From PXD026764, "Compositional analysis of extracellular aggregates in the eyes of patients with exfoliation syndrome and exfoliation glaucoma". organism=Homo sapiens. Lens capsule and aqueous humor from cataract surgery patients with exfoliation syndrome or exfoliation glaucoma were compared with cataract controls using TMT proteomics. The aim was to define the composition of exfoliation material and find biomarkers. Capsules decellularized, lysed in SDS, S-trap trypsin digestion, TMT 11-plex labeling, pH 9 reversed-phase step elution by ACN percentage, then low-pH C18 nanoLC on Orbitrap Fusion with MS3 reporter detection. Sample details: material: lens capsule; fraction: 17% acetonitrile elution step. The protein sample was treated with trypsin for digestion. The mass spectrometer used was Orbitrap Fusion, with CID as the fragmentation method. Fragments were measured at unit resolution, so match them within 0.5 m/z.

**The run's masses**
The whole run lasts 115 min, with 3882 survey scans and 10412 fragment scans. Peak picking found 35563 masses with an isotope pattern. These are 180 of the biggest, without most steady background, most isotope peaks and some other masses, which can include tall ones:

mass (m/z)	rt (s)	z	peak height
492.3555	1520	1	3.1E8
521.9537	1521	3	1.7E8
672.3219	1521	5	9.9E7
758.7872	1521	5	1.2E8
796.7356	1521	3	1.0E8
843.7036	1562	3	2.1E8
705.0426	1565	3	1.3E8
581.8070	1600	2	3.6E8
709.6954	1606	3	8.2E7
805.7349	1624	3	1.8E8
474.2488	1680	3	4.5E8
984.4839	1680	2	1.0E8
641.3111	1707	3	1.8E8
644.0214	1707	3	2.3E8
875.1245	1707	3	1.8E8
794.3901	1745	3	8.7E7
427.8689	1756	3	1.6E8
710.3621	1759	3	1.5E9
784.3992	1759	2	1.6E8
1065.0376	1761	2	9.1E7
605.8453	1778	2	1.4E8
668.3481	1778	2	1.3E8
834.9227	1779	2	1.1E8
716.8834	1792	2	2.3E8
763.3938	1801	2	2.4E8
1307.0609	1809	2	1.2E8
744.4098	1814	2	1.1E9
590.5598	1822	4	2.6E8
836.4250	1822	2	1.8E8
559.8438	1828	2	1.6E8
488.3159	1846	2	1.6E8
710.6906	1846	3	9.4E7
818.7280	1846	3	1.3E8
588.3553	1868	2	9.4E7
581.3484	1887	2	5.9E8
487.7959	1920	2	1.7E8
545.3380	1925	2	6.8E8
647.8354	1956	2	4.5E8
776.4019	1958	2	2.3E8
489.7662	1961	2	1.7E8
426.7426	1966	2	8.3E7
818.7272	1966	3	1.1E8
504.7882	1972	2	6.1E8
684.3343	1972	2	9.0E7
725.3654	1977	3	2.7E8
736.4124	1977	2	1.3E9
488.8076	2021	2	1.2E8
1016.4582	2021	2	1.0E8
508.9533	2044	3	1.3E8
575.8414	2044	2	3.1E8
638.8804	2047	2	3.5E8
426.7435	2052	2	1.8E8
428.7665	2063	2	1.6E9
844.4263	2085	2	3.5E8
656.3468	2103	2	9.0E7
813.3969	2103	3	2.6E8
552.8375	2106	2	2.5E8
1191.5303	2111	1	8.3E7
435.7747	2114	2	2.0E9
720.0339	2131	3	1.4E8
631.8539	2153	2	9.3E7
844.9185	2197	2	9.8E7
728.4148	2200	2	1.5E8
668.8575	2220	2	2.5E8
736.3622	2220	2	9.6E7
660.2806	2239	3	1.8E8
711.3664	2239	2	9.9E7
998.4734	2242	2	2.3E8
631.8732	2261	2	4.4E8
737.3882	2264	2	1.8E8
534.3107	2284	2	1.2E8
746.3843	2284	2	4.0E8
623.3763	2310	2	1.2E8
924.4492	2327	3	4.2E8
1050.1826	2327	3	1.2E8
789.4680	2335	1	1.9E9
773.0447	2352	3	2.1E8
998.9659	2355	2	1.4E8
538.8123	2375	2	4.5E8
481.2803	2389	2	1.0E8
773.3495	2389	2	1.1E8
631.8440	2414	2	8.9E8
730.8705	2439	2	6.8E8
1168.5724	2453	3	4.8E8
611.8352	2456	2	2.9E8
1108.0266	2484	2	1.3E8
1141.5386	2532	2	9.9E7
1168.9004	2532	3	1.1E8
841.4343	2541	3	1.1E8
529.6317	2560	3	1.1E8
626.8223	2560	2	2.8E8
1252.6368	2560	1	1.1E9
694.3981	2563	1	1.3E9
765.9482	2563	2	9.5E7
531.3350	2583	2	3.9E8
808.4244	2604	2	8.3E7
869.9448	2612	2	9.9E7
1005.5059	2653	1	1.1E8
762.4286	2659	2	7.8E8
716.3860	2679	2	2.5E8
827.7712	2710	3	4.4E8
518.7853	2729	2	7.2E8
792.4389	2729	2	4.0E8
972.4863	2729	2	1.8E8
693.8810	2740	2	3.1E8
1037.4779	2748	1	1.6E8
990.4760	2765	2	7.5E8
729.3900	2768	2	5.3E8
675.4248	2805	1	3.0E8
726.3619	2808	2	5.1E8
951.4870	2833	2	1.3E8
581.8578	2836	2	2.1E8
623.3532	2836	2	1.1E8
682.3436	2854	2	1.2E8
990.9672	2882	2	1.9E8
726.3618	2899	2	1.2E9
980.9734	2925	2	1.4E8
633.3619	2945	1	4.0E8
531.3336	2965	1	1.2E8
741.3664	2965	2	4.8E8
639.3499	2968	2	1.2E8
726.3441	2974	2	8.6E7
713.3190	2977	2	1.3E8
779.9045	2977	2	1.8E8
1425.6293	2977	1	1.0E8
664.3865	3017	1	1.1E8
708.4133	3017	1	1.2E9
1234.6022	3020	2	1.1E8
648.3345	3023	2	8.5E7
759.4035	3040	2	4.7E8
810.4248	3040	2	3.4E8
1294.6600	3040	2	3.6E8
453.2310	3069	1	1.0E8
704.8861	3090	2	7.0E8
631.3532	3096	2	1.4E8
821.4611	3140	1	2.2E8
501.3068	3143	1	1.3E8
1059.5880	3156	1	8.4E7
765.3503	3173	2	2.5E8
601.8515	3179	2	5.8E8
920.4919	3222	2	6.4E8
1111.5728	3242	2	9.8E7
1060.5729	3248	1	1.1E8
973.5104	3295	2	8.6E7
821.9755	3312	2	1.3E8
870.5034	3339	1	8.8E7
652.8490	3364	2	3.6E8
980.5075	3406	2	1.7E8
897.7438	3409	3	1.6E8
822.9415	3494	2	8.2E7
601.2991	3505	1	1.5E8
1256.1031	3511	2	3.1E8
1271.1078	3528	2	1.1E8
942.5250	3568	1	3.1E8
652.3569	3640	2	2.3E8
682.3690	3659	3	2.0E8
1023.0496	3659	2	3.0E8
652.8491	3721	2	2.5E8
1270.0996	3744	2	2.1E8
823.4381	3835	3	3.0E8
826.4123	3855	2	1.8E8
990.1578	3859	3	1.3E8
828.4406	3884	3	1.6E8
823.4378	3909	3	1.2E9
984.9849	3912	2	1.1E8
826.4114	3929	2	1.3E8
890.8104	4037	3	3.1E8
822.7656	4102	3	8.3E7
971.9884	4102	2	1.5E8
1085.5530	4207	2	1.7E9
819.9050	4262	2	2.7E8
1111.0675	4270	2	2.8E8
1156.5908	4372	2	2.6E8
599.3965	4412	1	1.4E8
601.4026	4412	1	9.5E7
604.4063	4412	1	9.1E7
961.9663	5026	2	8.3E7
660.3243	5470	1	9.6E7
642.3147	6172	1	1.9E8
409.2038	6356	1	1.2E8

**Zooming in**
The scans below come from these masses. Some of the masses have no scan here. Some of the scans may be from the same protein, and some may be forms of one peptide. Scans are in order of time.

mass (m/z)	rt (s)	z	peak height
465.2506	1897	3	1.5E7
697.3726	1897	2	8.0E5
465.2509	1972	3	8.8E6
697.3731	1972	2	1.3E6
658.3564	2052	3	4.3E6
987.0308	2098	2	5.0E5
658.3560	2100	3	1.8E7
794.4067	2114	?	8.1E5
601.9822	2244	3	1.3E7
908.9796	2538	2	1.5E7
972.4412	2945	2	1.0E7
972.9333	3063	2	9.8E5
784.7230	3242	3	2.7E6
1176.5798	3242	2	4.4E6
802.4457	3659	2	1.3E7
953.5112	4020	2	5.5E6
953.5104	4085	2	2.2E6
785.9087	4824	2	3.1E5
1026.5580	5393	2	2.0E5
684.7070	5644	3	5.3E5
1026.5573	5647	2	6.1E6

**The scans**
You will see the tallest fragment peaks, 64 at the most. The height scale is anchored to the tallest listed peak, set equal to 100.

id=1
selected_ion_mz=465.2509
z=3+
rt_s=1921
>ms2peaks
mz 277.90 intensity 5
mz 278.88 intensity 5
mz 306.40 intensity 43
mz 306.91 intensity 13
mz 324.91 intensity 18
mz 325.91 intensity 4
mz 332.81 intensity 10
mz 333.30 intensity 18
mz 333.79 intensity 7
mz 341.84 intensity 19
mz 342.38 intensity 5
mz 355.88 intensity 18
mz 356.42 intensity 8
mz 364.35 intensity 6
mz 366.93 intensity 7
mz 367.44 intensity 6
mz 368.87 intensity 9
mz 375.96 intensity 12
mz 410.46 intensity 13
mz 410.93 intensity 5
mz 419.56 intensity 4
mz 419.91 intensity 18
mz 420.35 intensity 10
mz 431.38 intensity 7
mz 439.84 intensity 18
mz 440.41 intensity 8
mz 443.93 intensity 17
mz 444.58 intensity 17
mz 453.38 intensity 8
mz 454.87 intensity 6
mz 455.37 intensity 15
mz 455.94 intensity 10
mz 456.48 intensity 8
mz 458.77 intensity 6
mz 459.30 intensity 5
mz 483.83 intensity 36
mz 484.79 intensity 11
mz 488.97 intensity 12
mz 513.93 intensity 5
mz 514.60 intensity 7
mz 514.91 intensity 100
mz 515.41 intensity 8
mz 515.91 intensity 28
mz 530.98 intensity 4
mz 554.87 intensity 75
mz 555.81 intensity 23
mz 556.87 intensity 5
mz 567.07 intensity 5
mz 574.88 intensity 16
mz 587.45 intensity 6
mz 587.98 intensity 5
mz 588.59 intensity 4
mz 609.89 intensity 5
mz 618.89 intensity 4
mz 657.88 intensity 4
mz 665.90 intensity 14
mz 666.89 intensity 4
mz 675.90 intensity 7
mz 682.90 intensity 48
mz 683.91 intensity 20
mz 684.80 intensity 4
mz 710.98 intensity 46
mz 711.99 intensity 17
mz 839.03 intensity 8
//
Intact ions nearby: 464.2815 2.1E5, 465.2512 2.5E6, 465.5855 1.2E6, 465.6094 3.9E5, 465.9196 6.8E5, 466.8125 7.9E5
Annotated peaks:
| m/z | ion |
|---|---|
| 514.91 | b3 |
| 554.87 | y5 |
| 682.90 | y6 |
| 710.98 | b5 |
| 306.40 | b4^2 |
| 483.83 | y4 |
| 555.81 | y5 iso1 |
| 683.91 | y6 iso1 |
| 341.84 | y6^2 |
| 419.91 | b6^2 |
| 355.88 | b5^2 |
| 439.84 | y8^2 |
| 711.99 | b5 iso1 |
| 455.37 | b7^2 |
| 484.79 | y4 iso1 |
| 368.87 | y3 |
| 839.03 | b6 |
| 277.90 | y5^2 |
Shortlist:
  (tmt)-N(deam)GLPVQADGHR - 0.85
Source protein: Papilin (PAPLN, O95428)

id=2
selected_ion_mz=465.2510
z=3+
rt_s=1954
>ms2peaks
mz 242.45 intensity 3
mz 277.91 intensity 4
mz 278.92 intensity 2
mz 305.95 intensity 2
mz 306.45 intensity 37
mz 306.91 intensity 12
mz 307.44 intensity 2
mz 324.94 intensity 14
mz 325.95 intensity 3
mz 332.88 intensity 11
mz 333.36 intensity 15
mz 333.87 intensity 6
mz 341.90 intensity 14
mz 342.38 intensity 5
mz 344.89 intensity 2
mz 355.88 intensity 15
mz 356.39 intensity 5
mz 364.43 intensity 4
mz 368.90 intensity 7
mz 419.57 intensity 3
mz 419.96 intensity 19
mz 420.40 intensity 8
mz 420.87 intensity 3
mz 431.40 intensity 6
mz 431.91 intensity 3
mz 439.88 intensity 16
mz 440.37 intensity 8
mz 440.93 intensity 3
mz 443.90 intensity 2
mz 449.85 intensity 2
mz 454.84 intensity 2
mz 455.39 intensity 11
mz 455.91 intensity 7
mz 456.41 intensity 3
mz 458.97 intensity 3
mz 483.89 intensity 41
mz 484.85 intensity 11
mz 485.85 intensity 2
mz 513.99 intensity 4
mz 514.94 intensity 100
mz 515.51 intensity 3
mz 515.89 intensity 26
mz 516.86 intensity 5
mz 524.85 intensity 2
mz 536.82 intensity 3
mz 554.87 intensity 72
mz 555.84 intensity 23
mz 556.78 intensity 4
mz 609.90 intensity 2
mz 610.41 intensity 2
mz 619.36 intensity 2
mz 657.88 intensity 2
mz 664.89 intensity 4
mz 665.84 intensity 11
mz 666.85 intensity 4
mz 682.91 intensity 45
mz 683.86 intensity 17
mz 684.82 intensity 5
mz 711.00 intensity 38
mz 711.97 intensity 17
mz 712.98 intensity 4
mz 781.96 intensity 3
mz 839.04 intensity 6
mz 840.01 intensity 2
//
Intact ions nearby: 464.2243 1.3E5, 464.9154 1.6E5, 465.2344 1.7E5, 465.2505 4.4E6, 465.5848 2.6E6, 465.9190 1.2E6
The same precursor as scan 1. Recurring here: scan 1's b7^2, y3, y4, y5, y5^2, y6, y6^2 and y8^2.
Annotated peaks:
| m/z | ion |
|---|---|
| 514.94 | b3 |
| 554.87 | y5 |
| 682.91 | y6 |
| 483.89 | y4 |
| 711.00 | b5 |
| 306.45 | b4^2 |
| 555.84 | y5 iso1 |
| 419.96 | b6^2 |
| 683.86 | y6 iso1 |
| 711.97 | b5 iso1 |
| 439.88 | y8^2 |
| 355.88 | b5^2 |
| 341.90 | y6^2 |
| 455.39 | b7^2 |
| 332.88 | y6-18^2 |
| 484.85 | y4 iso1 |
| 368.90 | y3 |
| 839.04 | b6 |
| 277.91 | y5^2 |
| 781.96 | y7 |
| 840.01 | b6 iso1 |
| 344.89 | b1 |
Shortlist:
  (tmt)-N(deam)GLPVQADGHR - 0.98
Source protein: Papilin (PAPLN, O95428)

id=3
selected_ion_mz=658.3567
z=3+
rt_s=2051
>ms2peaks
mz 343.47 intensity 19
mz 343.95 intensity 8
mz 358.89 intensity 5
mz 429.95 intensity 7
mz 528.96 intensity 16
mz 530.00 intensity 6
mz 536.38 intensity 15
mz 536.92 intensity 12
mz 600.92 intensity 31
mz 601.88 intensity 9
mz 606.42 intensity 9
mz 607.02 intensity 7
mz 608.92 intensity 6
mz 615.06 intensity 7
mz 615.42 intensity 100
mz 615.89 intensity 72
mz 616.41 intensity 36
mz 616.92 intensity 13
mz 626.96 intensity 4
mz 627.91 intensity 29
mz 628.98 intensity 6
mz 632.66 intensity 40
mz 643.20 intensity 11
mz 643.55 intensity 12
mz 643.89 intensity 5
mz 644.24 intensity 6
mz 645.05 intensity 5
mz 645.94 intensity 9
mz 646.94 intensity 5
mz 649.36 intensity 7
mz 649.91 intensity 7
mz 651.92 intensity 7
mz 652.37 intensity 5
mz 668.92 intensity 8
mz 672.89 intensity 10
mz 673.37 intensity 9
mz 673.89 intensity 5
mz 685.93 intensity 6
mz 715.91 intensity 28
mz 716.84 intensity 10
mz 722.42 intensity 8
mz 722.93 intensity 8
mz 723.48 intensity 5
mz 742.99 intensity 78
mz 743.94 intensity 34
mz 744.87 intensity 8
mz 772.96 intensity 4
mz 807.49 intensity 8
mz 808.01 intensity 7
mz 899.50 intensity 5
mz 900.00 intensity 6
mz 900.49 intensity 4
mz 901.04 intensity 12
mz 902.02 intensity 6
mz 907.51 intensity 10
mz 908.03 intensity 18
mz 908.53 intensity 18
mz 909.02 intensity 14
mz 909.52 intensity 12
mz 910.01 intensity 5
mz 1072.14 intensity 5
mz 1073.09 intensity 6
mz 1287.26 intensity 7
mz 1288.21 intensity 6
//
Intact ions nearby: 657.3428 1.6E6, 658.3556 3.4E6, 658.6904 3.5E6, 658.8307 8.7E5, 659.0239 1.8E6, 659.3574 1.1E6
Annotated peaks:
| m/z | ion |
|---|---|
| 615.42 | y9^2 |
| 742.99 | b5 |
| 743.94 | b5 iso1 |
| 627.91 | b4 |
| 343.47 | y4^2 |
| 528.96 | b3 |
| 536.38 | y7^2 |
| 901.04 | b7 |
| 672.89 | y10^2 |
| 722.42 | y11^2 |
| 807.49 | y13^2 |
| 429.95 | b2 |
| 1287.26 | b10 |
| 902.02 | b7 iso1 |
| 530.00 | b3 iso1 |
| 1288.21 | b10 iso1 |
| 628.98 | b4 iso1 |
| 1072.14 | y7 |
| 643.89 | b10^2 |
| 358.89 | b1 |
Shortlist:
  (tmt)-EAVVDGTPC(cam)EPGK(tmt)R - 0.95
Source protein: Papilin (PAPLN, O95428)

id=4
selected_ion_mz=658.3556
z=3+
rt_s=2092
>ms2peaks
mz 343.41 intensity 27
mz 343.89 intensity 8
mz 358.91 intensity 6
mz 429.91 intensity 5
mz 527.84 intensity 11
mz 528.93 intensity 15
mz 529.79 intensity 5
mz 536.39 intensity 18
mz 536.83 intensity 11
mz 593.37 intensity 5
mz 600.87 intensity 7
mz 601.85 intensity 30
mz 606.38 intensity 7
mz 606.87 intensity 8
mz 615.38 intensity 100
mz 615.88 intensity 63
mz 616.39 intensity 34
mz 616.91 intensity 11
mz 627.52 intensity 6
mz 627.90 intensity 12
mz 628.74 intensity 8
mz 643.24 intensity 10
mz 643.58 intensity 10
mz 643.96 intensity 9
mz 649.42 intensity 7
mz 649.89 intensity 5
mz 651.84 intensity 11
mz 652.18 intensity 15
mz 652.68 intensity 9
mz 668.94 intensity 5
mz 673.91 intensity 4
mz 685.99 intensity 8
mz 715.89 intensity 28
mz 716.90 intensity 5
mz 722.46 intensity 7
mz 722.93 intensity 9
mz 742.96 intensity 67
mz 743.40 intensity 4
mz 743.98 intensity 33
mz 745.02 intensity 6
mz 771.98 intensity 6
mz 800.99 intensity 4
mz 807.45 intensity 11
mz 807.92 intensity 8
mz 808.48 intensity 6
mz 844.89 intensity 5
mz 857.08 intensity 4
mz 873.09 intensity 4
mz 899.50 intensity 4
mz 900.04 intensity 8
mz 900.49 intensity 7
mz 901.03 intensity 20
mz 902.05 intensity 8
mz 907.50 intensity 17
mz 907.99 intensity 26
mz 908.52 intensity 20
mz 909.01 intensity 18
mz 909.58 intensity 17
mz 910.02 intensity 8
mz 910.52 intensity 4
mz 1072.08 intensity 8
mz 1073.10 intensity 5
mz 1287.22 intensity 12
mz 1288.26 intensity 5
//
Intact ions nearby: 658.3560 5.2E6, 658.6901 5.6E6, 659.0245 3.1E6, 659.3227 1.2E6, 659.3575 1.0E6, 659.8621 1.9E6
Same precursor as scan 3. Recurring here: that scan's b7, b10, b10^2, y4^2, y7, y7^2, y9^2 and y13^2.
Annotated peaks:
| m/z | ion |
|---|---|
| 615.38 | y9^2 |
| 742.96 | b5 |
| 343.41 | y4^2 |
| 901.03 | b7 |
| 536.39 | y7^2 |
| 652.18 | parent-18^3 |
| 528.93 | b3 |
| 627.90 | b4 |
| 1287.22 | b10 |
| 807.45 | y13^2 |
| 643.96 | b10^2 |
| 722.93 | y11^2 |
| 1072.08 | y7 |
| 685.99 | y4 |
| 902.05 | b7 iso1 |
| 358.91 | b1 |
| 529.79 | b3 iso1 |
| 1288.26 | b10 iso1 |
| 429.91 | b2 |
| 1073.10 | y7 iso1 |
| 899.50 | b13^2 |
Shortlist:
  (tmt)-EAVVDGTPC(cam)EPGK(tmt)R - 0.98
Source protein: Papilin (PAPLN, O95428)

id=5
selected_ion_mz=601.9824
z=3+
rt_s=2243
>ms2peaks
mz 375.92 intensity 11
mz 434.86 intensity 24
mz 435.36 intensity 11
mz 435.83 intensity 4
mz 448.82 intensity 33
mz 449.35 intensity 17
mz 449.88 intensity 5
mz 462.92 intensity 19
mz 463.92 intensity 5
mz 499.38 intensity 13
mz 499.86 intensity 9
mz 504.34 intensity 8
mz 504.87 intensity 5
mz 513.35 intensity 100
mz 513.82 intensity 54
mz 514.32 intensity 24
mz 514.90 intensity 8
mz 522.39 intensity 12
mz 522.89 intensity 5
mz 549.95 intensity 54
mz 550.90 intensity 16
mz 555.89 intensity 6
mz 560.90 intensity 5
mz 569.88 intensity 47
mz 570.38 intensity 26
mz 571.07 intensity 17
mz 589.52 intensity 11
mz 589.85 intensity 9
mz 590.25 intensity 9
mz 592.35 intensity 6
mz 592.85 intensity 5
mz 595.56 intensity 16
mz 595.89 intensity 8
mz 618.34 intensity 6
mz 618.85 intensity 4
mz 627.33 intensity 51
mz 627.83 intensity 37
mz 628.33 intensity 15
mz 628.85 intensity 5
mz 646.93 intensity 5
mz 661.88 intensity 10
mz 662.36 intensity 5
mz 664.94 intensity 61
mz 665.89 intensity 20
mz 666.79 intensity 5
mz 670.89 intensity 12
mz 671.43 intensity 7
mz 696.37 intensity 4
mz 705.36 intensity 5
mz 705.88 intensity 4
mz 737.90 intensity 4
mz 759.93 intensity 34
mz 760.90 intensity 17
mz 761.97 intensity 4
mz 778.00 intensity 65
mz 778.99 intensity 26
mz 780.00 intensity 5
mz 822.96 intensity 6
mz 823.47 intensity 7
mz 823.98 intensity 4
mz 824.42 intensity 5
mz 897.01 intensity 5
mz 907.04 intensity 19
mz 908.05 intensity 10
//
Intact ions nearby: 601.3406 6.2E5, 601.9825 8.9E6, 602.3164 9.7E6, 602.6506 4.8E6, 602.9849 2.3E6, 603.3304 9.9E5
Annotated peaks:
| m/z | ion |
|---|---|
| 513.35 | b7^2 |
| 778.00 | y5 |
| 664.94 | y4 |
| 549.95 | y3 |
| 627.33 | b9^2 |
| 569.88 | b8^2 |
| 759.93 | b5 |
| 448.82 | b6^2 |
| 778.99 | y5 iso1 |
| 665.89 | y4 iso1 |
| 907.04 | y6 |
| 462.92 | y2 |
| 760.90 | b5 iso1 |
| 550.90 | y3 iso1 |
| 670.89 | b10^2 |
| 522.39 | y7^2 |
| 375.92 | y1 |
| 908.05 | y6 iso1 |
| 504.34 | b7-18^2 |
| 897.01 | b6 |
| 463.92 | y2 iso1 |
| 646.93 | y4-18 |
Shortlist:
  (tmt)-VVGC(cam)DHELDSSK(tmt) - 0.99
Source protein: Papilin (PAPLN, O95428)

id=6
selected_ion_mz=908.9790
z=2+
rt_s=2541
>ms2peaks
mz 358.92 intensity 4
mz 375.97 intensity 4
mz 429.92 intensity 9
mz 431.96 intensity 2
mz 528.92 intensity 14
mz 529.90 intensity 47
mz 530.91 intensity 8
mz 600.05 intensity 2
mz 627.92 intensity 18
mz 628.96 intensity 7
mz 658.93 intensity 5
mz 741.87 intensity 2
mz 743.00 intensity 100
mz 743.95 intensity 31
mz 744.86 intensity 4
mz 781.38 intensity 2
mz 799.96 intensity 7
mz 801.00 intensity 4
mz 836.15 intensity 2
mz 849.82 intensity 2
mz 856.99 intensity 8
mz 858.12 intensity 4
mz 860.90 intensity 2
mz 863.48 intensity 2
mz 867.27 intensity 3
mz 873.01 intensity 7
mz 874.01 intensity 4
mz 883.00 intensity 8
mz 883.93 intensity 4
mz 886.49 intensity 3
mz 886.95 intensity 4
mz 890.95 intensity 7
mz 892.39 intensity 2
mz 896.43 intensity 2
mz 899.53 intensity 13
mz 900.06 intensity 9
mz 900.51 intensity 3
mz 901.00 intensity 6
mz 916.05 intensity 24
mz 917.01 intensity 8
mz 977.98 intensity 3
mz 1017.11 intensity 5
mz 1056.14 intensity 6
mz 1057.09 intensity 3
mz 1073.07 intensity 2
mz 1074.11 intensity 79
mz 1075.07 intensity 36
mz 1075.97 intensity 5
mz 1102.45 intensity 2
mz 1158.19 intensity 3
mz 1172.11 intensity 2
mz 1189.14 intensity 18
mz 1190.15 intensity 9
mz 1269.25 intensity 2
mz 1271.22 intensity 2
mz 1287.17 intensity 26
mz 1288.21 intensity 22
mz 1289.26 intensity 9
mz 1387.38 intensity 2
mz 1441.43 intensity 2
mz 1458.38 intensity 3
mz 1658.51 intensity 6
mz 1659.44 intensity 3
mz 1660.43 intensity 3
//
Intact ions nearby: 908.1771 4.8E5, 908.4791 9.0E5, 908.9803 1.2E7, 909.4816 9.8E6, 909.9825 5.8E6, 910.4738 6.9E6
Compared with scan 4, the neutral mass is about 156.10 Da lighter. Recurring here: that scan's b2, b3, b4, b5 and b10. Shifted by that mass: scan 4's y4 to 529.90 (y3 here), y7 to 916.05 (y6 here).
Annotated peaks:
| m/z | ion |
|---|---|
| 743.00 | b5 |
| 1074.11 | y8 |
| 529.90 | y3 |
| 1075.07 | y8 iso1 |
| 743.95 | b5 iso1 |
| 1287.17 | b10 |
| 916.05 | y6 |
| 1288.21 | y10 |
| 627.92 | b4 |
| 1189.14 | y9 |
| 528.92 | b3 |
| 899.53 | parent-18^2 |
| 1289.26 | y10 iso1 |
| 1190.15 | y9 iso1 |
| 429.92 | b2 |
| 883.00 | b7-18 |
| 917.01 | y6 iso1 |
| 530.91 | y3 iso1 |
| 799.96 | b6 |
| 873.01 | a7 |
| 628.96 | b4 iso1 |
| 1056.14 | y8-18 |
| 658.93 | y4 |
| 1017.11 | y7 |
| 883.93 | b7-18 iso1 |
| 375.97 | y1 |
| 1458.38 | y12 |
| 1158.19 | b9 |
| 1387.38 | y11 |
| 600.05 | a4 |
| 1172.11 | y9-17 |
| 1271.22 | y10-17 |
| 1269.25 | b10-18 |
Shortlist:
  (tmt)-EAVVDGTPC(cam)EPGK(tmt) - 0.99
Source protein: Papilin (PAPLN, O95428)

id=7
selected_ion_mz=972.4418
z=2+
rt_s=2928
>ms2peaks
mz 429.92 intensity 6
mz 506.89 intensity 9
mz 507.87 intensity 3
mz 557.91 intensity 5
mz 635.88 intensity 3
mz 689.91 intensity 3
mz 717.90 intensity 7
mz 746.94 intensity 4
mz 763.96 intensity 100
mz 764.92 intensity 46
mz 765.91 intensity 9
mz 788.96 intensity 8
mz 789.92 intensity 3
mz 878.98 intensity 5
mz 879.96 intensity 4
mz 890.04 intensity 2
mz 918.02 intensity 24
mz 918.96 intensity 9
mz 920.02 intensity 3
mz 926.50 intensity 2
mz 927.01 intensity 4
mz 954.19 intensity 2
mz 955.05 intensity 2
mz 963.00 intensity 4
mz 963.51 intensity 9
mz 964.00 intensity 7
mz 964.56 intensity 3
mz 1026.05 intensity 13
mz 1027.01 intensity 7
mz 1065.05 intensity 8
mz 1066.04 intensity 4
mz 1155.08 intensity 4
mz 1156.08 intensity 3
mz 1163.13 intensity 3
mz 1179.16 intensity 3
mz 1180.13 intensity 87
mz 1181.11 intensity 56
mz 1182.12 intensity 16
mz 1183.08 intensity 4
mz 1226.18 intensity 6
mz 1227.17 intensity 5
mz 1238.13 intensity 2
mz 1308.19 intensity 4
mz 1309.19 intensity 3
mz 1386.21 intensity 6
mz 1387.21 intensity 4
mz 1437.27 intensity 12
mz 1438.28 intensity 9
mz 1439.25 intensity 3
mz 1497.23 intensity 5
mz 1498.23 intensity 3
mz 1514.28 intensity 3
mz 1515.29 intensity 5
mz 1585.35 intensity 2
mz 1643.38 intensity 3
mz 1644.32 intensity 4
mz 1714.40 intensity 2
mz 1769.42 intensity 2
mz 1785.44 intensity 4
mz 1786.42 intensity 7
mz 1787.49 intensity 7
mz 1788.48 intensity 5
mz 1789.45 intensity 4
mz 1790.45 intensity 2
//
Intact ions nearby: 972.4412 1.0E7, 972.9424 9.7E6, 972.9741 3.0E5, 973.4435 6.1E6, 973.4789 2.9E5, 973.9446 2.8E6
Annotated peaks:
| m/z | ion |
|---|---|
| 763.96 | y7 |
| 1180.13 | b8 |
| 1181.11 | b8 iso1 |
| 764.92 | y7 iso1 |
| 918.02 | b6 |
| 1026.05 | y9 |
| 1437.27 | b11 |
| 918.96 | b6 iso1 |
| 506.89 | y4 |
| 1438.28 | b11 iso1 |
| 1065.05 | b7 |
| 788.96 | b5 |
| 717.90 | b4 |
| 1027.01 | y9 iso1 |
| 429.92 | b2 |
| 1386.21 | y12 |
| 1226.18 | y11 |
| 878.98 | y8 |
| 557.91 | b3 |
| 1497.23 | y13-17 |
| 1227.17 | y11 iso1 |
| 1155.08 | y10 |
| 1387.21 | y12 iso1 |
| 1066.04 | b7 iso1 |
| 1308.19 | b10 |
| 1644.32 | y14 iso1 |
| 746.94 | y7-17 |
| 879.96 | y8 iso1 |
| 1156.08 | y10 iso1 |
| 1514.28 | y13 |
| 1643.38 | y14 |
| 789.92 | b5 iso1 |
| 507.87 | y4 iso1 |
| 1309.19 | b10 iso1 |
| 1163.13 | b8-17 |
| 1498.23 | y13-17 iso1 |
| 635.88 | y5 |
| 890.04 | a6 |
| 1769.42 | b14 |
Shortlist:
  (tmt)-AEQC(cam)AEFDGAEFQGR - 0.99
Source protein: Papilin (PAPLN, O95428)

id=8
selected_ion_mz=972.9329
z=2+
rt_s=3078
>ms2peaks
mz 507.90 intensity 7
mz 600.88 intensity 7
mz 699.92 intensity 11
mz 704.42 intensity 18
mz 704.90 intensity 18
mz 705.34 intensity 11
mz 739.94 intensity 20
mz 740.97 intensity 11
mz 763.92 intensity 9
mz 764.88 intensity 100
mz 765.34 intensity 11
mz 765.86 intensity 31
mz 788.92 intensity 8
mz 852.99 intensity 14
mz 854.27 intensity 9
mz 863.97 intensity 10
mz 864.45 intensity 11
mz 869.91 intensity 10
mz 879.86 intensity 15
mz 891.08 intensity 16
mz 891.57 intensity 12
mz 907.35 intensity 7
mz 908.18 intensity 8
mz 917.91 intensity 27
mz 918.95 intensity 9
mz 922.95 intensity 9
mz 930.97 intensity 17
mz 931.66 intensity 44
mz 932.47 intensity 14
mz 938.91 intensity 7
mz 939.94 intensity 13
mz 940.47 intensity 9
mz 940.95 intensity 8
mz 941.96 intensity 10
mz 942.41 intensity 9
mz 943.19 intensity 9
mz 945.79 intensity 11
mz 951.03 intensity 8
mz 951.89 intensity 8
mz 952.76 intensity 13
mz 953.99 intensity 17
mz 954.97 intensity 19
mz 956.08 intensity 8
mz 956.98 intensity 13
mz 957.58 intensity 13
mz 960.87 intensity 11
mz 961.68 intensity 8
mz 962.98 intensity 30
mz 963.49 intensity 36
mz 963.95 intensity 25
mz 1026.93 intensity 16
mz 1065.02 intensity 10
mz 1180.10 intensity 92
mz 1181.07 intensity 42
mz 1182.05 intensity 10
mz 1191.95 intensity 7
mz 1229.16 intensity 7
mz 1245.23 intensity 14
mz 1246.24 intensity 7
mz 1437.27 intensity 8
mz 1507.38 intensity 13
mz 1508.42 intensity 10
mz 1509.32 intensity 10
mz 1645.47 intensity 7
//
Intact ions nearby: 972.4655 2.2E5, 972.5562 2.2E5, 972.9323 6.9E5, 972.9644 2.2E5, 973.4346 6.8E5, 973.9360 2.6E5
Annotated peaks: none
Shortlist: not identified

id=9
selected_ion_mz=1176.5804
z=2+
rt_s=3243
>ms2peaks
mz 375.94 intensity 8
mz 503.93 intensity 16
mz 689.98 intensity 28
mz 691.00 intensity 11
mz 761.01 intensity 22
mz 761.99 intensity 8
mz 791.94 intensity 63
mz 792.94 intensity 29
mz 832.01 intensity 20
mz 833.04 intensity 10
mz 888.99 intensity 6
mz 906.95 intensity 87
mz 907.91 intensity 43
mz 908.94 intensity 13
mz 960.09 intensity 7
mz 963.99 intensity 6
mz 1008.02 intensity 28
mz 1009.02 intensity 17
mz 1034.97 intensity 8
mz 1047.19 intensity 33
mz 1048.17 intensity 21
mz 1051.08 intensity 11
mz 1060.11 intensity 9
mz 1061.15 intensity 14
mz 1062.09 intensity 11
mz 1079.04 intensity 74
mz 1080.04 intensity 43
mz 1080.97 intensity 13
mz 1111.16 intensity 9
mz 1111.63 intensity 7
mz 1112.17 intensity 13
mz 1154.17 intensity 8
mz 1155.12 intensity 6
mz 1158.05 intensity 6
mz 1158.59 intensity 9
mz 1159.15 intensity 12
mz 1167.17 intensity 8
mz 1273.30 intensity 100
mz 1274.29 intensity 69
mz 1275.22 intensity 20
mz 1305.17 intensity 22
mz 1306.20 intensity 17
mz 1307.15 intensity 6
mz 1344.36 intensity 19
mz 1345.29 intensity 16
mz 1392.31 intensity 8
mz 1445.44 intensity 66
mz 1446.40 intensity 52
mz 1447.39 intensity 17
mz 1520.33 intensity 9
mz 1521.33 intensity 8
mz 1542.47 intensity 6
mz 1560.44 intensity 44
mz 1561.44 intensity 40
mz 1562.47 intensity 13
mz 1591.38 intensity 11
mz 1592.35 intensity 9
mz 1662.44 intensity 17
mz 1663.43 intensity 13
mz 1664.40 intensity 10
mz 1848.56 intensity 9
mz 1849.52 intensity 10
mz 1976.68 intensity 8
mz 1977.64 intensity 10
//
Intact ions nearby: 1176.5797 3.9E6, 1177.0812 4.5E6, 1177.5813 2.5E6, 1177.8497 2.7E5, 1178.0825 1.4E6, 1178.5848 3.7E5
Annotated peaks:
| m/z | ion |
|---|---|
| 1273.30 | y9 |
| 906.95 | b6 |
| 1079.04 | b8 |
| 1274.29 | y9 iso1 |
| 1445.44 | y11 |
| 791.94 | b5 |
| 1446.40 | y11 iso1 |
| 1560.44 | y12 |
| 907.91 | b6 iso1 |
| 1080.04 | b8 iso1 |
| 1561.44 | y12 iso1 |
| 1047.19 | y7 |
| 792.94 | b5 iso1 |
| 1008.02 | b7 |
| 689.98 | y3 |
| 761.01 | y4 |
| 1305.17 | b10 |
| 1048.17 | y7 iso1 |
| 832.01 | y5 |
| 1344.36 | y10 |
| 1009.02 | b7 iso1 |
| 1662.44 | b14 |
| 1306.20 | b10 iso1 |
| 1345.29 | y10 iso1 |
| 503.93 | y2 |
| 1061.15 | b8-18 |
| 1663.43 | b14 iso1 |
| 1159.15 | y8-17 or b9-17 |
| 1062.09 | b8-18 iso1 |
| 691.00 | y3 iso1 |
| 1591.38 | b13 |
| 1051.08 | a8 |
| 1977.64 | b16 iso1 |
| 833.04 | y5 iso1 |
| 1849.52 | b15 iso1 |
| 1520.33 | b12 |
| 1592.35 | b13 iso1 |
| 1848.56 | b15 |
| 375.94 | y1 |
| 1167.17 | parent-18^2 |
| 761.99 | y4 iso1 |
| 1521.33 | b12 iso1 |
| 1976.68 | b16 |
| 1392.31 | b11 |
| 960.09 | y6 |
| 1158.05 | b9-18 |
| 888.99 | b6-18 |
| 1542.47 | y12-18 |
Shortlist:
  (tmt)-LSC(cam)SDDTAPESQAAWQK(tmt) - 0.99
Source protein: Papilin (PAPLN, O95428)

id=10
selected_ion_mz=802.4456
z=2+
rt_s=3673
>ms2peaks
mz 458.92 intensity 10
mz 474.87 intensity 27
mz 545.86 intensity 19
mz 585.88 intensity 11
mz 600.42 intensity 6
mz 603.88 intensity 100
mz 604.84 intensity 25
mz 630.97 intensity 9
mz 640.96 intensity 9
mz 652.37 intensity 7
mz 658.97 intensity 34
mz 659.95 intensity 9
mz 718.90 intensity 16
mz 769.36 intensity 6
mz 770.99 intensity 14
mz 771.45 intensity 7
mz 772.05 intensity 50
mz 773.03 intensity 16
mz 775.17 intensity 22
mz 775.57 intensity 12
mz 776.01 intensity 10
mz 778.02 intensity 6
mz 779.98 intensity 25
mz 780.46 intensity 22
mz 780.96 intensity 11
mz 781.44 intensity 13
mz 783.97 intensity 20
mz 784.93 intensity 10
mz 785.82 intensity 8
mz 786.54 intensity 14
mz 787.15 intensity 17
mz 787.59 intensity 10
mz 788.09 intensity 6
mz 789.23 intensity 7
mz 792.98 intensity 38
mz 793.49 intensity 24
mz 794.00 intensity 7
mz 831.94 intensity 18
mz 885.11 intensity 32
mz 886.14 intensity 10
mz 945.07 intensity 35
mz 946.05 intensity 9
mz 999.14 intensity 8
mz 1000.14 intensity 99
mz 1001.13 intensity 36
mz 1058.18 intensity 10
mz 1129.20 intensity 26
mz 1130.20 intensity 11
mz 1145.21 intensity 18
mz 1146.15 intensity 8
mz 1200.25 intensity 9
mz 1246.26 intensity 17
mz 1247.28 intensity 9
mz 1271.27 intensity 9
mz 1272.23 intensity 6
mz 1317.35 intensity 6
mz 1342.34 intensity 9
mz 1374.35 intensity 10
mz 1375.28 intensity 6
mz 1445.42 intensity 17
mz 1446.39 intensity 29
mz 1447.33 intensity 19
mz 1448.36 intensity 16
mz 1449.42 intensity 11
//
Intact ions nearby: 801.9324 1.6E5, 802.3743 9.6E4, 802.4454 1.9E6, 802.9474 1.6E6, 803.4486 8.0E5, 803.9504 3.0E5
Annotated peaks:
| m/z | ion |
|---|---|
| 603.88 | y6 |
| 1000.14 | b8 |
| 772.05 | b6 |
| 792.98 | parent-18^2 |
| 1001.13 | b8 iso1 |
| 945.07 | y9 |
| 658.97 | b5 |
| 885.11 | b7 |
| 474.87 | y5 |
| 1129.20 | b9 |
| 604.84 | y6 iso1 |
| 545.86 | b4 |
| 1145.21 | y11 |
| 831.94 | y8 |
| 1246.26 | y12 |
| 773.03 | b6 iso1 |
| 718.90 | y7 |
| 585.88 | y6-18 |
| 1130.20 | b9 iso1 |
| 458.92 | b3 |
| 886.14 | b7 iso1 |
| 1058.18 | y10 |
| 1342.34 | b12 |
| 1271.27 | b11 |
| 640.96 | b5-18 |
| 1247.28 | y12 iso1 |
| 946.05 | y9 iso1 |
| 659.95 | b5 iso1 |
| 630.97 | a5 |
| 1200.25 | b10 |
| 1146.15 | y11 iso1 |
| 1272.23 | b11 iso1 |
| 1317.35 | y13 |
Shortlist:
  (tmt)-GATSILIDEAAASR - 0.99
Source protein: Papilin (PAPLN, O95428)

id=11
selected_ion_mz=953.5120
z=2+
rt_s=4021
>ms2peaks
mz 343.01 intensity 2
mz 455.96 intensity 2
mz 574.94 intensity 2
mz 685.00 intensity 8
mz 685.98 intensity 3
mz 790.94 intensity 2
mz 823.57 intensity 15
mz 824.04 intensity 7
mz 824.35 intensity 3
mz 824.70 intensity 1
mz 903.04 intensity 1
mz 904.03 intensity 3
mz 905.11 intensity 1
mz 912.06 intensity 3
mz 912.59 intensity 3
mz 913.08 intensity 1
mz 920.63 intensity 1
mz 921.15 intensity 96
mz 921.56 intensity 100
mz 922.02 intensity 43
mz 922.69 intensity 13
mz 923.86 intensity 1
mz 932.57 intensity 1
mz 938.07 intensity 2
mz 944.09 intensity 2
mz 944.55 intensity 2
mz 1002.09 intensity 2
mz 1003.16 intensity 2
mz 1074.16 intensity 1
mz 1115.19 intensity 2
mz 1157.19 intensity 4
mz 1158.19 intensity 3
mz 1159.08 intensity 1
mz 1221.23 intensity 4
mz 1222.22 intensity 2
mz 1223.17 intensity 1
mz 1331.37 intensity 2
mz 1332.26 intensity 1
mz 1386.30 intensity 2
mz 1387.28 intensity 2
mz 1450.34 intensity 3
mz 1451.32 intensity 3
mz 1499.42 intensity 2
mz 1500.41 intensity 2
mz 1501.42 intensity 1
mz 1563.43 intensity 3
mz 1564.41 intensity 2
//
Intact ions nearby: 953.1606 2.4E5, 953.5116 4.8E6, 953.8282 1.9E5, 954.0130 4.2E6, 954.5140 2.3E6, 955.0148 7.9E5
Annotated peaks:
| m/z | ion |
|---|---|
| 685.00 | b5 |
| 1221.23 | y11 |
| 1563.43 | y15 |
| 1450.34 | y14 |
| 904.03 | y8 |
| 1451.32 | y14 iso1 |
| 455.96 | b2 |
| 944.09 | parent-18^2 |
| 1564.41 | y15 iso1 |
| 1222.22 | y11 iso1 |
| 574.94 | y5 |
| 1331.37 | b11 |
| 905.11 | y8 iso1 |
| 1332.26 | b11 iso1 |
Shortlist:
  (tmt)-IIGGDM(ox)AVLSEAELSR - 0.90
Source protein: Papilin (PAPLN, O95428)

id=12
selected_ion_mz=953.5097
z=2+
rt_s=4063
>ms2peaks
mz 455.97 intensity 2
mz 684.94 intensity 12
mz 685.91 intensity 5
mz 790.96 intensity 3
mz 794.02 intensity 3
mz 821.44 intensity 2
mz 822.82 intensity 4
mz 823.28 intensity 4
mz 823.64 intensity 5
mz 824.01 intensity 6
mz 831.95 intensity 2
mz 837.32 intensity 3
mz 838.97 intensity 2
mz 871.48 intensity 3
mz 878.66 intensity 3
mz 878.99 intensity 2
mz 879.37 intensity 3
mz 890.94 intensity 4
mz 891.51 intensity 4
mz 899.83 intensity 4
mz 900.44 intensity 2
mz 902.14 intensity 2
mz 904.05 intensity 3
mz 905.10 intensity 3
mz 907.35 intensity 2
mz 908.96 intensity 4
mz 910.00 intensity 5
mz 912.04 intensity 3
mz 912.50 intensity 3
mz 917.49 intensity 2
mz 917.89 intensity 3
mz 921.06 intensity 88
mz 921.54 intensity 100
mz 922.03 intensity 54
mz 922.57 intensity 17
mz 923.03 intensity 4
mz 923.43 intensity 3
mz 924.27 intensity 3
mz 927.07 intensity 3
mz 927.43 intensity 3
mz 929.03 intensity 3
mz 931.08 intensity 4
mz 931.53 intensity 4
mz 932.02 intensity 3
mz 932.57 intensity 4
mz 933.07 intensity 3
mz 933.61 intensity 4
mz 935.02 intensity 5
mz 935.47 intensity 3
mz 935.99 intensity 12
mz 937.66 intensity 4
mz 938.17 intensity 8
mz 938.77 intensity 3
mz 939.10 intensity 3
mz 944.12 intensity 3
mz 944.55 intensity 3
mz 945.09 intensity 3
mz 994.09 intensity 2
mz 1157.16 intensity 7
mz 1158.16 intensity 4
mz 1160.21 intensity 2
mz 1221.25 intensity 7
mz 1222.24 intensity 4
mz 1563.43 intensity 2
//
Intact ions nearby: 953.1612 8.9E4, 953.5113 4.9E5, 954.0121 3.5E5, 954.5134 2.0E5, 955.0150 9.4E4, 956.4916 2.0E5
Annotated peaks: none
Shortlist: not identified

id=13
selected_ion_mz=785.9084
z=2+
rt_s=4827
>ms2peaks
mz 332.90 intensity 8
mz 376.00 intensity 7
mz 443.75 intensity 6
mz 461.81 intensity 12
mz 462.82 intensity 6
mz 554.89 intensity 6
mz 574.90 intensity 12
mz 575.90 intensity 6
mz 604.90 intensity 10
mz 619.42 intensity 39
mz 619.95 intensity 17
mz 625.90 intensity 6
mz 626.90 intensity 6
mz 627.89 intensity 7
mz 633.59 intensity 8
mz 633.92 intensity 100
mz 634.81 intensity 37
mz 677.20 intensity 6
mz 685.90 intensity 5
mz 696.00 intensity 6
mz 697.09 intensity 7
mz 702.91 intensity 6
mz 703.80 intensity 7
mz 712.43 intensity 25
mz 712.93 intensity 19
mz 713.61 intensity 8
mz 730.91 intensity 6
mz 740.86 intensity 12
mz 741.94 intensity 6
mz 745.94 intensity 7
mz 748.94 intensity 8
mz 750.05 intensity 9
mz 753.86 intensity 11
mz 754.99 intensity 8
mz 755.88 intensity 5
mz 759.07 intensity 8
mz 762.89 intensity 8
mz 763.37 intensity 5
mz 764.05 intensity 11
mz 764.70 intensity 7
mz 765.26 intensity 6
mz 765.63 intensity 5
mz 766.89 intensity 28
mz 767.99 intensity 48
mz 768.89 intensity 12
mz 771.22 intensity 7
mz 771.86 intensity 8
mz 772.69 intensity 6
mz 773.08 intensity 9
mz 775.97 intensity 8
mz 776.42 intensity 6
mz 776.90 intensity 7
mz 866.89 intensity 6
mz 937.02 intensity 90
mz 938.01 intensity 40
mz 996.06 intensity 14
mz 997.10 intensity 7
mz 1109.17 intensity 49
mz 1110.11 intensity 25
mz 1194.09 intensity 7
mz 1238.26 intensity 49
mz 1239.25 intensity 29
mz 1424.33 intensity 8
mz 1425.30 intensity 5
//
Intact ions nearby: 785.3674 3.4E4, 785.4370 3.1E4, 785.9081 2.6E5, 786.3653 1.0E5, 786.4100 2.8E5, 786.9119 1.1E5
Annotated peaks:
| m/z | ion |
|---|---|
| 633.92 | b4 |
| 937.02 | y8 |
| 1238.26 | b10 |
| 1109.17 | b9 |
| 938.01 | y8 iso1 |
| 634.81 | b4 iso1 |
| 1239.25 | b10 iso1 |
| 1110.11 | b9 iso1 |
| 712.93 | b5-18 |
| 996.06 | b8 |
| 461.81 | y3 |
| 574.90 | y4 |
| 1424.33 | b11 |
| 332.90 | y2 |
| 997.10 | b8 iso1 |
| 627.89 | y5-18 |
| 443.75 | y3-18 |
| 702.91 | a5 |
| 730.91 | b5 |
| 1425.30 | b11 iso1 |
Shortlist:
  (tmt)-AEGFPPPAIEWQ - 0.98
Source protein: Papilin (PAPLN, O95428)

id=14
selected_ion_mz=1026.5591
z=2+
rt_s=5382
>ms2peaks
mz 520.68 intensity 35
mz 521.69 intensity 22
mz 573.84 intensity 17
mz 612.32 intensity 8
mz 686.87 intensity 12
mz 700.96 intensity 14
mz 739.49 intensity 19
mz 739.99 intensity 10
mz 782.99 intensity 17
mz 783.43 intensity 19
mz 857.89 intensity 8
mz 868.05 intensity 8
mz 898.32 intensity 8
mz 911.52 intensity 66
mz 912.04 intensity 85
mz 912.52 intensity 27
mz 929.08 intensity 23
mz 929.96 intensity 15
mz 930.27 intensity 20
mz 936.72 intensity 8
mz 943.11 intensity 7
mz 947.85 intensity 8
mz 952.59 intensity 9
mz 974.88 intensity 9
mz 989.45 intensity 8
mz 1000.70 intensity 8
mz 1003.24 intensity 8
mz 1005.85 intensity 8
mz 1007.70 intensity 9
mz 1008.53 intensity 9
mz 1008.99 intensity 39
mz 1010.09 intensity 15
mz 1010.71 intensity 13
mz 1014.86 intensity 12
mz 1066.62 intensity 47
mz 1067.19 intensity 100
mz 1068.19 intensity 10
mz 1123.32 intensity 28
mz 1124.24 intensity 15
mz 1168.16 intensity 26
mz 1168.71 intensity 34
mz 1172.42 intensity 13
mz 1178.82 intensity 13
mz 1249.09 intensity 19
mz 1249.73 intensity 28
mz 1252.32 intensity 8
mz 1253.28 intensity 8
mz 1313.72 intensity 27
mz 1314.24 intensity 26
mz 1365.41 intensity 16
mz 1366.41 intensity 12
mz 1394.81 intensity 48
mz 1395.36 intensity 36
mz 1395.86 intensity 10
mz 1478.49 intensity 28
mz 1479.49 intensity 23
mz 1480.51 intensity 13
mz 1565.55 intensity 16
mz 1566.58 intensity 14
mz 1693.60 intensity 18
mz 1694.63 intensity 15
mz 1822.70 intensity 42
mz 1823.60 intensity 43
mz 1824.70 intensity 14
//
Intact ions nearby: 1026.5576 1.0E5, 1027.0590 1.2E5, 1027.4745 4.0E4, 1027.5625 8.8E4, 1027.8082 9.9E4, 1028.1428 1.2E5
Annotated peaks:
| m/z | ion |
|---|---|
| 911.52 | b7 |
| 1823.60 | b15 iso1 |
| 1822.70 | b15 |
| 1123.32 | b9 |
| 1478.49 | b12 |
| 929.08 | y8 |
| 1479.49 | b12 iso1 |
| 1693.60 | b14 |
| 573.84 | y5 |
| 1365.41 | b11 |
| 1565.55 | b13 |
| 1124.24 | b9 iso1 |
| 1694.63 | b14 iso1 |
| 929.96 | y8 iso1 |
| 700.96 | b5 |
| 1566.58 | b13 iso1 |
| 686.87 | y6 |
| 1366.41 | b11 iso1 |
| 1252.32 | b10 |
| 1253.28 | b10 iso1 |
Shortlist:
  (tmt)-GPTSEPLVIELISQEPN - 0.99
Source protein: Papilin (PAPLN, O95428)

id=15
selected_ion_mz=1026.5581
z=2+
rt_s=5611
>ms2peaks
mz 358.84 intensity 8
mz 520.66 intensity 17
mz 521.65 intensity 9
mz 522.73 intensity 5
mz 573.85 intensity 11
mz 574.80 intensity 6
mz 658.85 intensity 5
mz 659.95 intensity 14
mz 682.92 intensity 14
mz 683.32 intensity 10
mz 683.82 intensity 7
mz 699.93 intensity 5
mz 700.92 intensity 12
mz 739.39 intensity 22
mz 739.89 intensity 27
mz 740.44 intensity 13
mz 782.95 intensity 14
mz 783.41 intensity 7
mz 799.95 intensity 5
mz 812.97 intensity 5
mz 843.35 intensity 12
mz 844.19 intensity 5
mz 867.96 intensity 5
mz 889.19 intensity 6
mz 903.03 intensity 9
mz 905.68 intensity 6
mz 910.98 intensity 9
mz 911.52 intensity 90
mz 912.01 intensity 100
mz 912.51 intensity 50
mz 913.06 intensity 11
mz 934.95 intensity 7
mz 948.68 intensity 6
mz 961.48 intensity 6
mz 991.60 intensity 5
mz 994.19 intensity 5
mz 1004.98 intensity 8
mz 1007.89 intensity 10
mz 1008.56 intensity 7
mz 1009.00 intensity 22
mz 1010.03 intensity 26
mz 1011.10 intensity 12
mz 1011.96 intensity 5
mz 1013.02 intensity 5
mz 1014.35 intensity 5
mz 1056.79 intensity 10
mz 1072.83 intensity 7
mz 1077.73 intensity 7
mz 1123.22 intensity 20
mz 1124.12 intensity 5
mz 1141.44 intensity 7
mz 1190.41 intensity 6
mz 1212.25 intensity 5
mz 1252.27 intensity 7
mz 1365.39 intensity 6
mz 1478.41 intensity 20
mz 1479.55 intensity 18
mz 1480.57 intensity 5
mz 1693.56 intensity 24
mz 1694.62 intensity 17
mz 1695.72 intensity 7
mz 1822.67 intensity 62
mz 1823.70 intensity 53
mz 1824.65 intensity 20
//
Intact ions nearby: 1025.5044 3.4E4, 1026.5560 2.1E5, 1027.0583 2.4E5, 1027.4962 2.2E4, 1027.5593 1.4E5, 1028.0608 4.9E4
Same precursor as scan 14, but 4 min later. Recurring here: scan 14's b5, b9, b10, b11, b12, b14, b15 and y5.
Annotated peaks:
| m/z | ion |
|---|---|
| 912.01 | y8-17 |
| 1822.67 | b15 |
| 1823.70 | b15 iso1 |
| 1693.56 | b14 |
| 1123.22 | b9 |
| 1478.41 | b12 |
| 1479.55 | b12 iso1 |
| 1694.62 | b14 iso1 |
| 682.92 | b5-18 |
| 782.95 | y7-17 |
| 700.92 | b5 |
| 573.85 | y5 |
| 358.84 | y3 |
| 1252.27 | b10 |
| 1141.44 | y10 |
| 1365.39 | b11 |
| 574.80 | y5 iso1 |
| 1124.12 | b9 iso1 |
| 799.95 | y7 |
Shortlist:
  (tmt)-GPTSEPLVIELISQEPN - 0.99
Source protein: Papilin (PAPLN, O95428)

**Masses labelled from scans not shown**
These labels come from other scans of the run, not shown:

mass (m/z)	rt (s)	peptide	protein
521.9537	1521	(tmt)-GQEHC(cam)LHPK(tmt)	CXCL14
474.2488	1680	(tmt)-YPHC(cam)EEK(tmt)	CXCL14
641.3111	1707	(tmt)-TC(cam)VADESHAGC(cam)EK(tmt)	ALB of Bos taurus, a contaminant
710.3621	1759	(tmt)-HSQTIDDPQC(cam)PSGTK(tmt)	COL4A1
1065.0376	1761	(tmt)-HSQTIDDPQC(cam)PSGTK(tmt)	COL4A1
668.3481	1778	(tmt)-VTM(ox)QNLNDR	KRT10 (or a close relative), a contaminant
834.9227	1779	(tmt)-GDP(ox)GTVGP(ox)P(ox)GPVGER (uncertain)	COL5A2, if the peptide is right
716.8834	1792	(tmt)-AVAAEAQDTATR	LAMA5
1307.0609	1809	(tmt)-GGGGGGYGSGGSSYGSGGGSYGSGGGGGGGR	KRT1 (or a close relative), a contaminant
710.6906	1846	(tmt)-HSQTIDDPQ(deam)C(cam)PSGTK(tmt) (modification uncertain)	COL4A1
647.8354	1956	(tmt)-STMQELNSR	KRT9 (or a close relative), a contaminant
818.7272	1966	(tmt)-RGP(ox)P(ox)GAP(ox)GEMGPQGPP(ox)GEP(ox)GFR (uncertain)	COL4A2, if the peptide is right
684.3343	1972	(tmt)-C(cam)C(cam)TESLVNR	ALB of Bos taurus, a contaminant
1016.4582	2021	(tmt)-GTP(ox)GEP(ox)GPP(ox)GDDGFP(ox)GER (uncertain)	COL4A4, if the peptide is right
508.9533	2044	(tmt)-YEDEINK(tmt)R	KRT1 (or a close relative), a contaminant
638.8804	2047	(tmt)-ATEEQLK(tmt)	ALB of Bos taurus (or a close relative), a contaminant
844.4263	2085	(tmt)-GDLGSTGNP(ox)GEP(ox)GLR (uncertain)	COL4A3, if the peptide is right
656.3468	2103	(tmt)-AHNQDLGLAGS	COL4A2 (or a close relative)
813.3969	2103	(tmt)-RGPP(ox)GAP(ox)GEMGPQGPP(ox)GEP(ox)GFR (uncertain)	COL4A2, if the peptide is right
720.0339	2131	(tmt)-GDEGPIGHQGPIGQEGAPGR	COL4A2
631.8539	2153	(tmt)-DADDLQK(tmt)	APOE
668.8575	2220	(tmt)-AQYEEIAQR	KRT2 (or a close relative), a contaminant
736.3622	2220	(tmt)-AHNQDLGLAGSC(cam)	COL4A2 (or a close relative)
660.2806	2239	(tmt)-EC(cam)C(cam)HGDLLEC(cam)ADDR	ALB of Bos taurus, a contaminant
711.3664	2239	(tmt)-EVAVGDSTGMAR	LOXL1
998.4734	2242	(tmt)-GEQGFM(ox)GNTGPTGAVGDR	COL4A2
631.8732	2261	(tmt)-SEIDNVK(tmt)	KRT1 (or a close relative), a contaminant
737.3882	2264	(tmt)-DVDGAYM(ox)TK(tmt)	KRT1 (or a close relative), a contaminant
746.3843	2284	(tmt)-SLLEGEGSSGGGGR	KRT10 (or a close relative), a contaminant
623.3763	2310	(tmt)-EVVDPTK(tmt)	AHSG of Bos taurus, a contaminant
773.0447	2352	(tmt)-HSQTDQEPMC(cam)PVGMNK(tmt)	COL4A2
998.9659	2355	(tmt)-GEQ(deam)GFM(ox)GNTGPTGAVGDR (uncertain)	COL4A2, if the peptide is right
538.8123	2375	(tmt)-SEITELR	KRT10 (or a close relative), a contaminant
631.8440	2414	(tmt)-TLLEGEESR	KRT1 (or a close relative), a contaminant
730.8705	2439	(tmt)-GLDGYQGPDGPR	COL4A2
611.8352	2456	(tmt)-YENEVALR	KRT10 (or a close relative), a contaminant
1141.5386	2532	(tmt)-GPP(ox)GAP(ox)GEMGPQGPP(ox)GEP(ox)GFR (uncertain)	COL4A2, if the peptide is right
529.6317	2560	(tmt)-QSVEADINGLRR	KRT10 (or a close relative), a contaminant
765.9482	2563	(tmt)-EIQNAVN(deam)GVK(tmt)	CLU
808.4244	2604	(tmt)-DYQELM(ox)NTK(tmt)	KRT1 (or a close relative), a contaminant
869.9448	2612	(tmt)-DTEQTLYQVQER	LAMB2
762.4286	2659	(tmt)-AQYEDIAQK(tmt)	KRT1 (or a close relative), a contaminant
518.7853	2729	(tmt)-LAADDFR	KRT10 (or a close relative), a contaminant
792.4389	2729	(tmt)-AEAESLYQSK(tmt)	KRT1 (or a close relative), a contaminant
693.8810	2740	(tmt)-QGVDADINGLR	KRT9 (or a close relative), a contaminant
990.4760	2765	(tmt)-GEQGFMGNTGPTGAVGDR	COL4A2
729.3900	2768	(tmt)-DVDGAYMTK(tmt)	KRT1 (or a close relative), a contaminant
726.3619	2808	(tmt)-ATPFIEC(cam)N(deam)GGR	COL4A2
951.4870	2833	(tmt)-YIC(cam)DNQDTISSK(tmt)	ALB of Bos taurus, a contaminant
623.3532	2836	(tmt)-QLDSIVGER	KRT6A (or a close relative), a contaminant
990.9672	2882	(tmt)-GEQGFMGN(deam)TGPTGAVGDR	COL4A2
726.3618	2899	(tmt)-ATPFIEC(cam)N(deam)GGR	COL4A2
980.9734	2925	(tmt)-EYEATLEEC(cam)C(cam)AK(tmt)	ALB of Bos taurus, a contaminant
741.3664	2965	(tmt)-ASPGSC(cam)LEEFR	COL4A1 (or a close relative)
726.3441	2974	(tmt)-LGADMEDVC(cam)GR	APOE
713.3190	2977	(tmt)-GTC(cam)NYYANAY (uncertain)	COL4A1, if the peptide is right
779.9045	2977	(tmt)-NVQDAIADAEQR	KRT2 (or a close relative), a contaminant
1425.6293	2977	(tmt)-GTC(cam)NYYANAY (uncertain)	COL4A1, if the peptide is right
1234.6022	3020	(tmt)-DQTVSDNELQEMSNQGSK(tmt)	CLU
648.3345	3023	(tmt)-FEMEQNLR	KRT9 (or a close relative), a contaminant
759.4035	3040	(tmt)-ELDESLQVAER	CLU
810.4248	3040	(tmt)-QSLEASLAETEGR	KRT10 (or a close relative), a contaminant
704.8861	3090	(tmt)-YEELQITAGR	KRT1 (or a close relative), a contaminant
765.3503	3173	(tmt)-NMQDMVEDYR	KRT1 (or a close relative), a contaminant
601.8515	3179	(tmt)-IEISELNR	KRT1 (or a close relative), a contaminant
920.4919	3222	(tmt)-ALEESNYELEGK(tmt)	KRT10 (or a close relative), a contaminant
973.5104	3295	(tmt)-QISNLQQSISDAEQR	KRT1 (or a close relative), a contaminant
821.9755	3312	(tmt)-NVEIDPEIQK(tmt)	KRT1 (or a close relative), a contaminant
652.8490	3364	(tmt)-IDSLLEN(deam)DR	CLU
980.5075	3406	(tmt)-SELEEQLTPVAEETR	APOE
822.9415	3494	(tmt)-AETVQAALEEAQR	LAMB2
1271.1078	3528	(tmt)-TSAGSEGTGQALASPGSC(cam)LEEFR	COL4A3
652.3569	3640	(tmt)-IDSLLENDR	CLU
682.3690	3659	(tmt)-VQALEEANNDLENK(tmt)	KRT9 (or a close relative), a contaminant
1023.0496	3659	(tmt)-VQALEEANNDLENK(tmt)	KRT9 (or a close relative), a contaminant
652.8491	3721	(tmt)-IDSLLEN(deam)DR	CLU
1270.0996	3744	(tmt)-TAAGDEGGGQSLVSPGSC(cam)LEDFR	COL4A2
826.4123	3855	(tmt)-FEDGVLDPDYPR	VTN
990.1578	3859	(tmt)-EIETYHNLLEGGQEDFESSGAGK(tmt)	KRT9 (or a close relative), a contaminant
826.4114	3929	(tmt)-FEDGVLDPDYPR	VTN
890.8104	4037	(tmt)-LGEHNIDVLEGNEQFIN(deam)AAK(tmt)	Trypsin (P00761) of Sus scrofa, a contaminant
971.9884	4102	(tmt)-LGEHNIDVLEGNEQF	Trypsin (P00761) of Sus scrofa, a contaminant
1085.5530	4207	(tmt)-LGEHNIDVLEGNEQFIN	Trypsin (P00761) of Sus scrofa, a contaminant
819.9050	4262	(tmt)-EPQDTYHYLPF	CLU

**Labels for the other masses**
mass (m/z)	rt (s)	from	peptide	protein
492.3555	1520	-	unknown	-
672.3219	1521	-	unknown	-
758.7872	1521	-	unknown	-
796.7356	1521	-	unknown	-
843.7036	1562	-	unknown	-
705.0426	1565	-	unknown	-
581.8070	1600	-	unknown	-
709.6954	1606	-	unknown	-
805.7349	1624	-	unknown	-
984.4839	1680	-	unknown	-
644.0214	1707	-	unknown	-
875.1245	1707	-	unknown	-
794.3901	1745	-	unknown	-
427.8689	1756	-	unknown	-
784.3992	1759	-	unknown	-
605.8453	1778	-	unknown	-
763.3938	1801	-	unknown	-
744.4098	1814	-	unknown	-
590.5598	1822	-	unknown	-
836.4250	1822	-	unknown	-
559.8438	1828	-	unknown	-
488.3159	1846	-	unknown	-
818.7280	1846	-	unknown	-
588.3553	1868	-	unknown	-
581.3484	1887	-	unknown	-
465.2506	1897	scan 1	(tmt)-N(deam)GLPVQADGHR	PAPLN
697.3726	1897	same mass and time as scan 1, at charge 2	(tmt)-N(deam)GLPVQADGHR	PAPLN
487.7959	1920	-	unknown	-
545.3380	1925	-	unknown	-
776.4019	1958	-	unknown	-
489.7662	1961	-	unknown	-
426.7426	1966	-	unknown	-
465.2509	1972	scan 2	(tmt)-N(deam)GLPVQADGHR	PAPLN
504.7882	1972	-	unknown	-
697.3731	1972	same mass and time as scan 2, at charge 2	(tmt)-N(deam)GLPVQADGHR	PAPLN
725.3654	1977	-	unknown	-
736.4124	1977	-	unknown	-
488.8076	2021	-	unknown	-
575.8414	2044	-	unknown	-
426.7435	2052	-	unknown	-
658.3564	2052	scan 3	(tmt)-EAVVDGTPC(cam)EPGK(tmt)R	PAPLN
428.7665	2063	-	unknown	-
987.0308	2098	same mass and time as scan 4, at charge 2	(tmt)-EAVVDGTPC(cam)EPGK(tmt)R	PAPLN
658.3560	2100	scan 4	(tmt)-EAVVDGTPC(cam)EPGK(tmt)R	PAPLN
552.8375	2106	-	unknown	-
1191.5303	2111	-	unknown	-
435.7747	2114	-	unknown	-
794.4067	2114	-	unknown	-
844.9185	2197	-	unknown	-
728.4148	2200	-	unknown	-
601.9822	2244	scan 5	(tmt)-VVGC(cam)DHELDSSK(tmt)	PAPLN
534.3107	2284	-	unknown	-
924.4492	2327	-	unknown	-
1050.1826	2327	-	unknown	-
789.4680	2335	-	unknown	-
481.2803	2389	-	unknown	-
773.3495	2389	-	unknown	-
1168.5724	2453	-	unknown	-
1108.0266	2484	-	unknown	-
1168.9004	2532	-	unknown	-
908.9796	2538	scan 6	(tmt)-EAVVDGTPC(cam)EPGK(tmt)	PAPLN
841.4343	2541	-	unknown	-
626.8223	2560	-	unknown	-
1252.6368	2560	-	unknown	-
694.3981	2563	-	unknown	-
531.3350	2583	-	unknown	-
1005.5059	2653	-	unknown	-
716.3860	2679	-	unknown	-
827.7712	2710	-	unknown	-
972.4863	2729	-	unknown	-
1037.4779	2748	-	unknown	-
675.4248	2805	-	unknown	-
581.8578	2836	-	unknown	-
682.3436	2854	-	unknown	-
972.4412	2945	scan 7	(tmt)-AEQC(cam)AEFDGAEFQGR	PAPLN
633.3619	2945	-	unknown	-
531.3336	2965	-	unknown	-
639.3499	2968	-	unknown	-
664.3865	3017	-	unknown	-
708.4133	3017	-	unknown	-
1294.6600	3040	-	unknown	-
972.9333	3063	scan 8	unknown	-
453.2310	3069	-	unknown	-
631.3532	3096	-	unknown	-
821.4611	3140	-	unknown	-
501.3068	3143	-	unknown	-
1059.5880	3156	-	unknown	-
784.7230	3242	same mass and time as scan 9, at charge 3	(tmt)-LSC(cam)SDDTAPESQAAWQK(tmt)	PAPLN
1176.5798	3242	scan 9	(tmt)-LSC(cam)SDDTAPESQAAWQK(tmt)	PAPLN
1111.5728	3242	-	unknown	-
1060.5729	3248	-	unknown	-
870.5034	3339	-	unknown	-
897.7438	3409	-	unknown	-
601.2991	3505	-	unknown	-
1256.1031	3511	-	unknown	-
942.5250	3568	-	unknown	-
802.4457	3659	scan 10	(tmt)-GATSILIDEAAASR	PAPLN
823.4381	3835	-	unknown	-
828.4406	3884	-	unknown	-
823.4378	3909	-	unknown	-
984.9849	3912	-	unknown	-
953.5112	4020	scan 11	(tmt)-IIGGDM(ox)AVLSEAELSR	PAPLN
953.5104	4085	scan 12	unknown	-
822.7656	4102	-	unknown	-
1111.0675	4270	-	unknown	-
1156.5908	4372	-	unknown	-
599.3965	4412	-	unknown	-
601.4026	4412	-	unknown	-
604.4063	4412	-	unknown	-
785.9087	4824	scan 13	(tmt)-AEGFPPPAIEWQ	PAPLN
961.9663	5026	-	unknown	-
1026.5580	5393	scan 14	(tmt)-GPTSEPLVIELISQEPN	PAPLN
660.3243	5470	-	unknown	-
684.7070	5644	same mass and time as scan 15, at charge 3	(tmt)-GPTSEPLVIELISQEPN	PAPLN
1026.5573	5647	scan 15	(tmt)-GPTSEPLVIELISQEPN	PAPLN
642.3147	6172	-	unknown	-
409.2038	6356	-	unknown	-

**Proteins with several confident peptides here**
- Scans 1, 2, 3, 4, 5, 6, 7, 9, 10, 11, 13, 14 and 15: 10 peptides of Papilin (PAPLN, O95428). These scans cover residues 88-102, 133-146, 156-167, 207-220, 272-288, 929-945, 994-1009, 1067-1078 and 1168-1178 of its 1278 residues.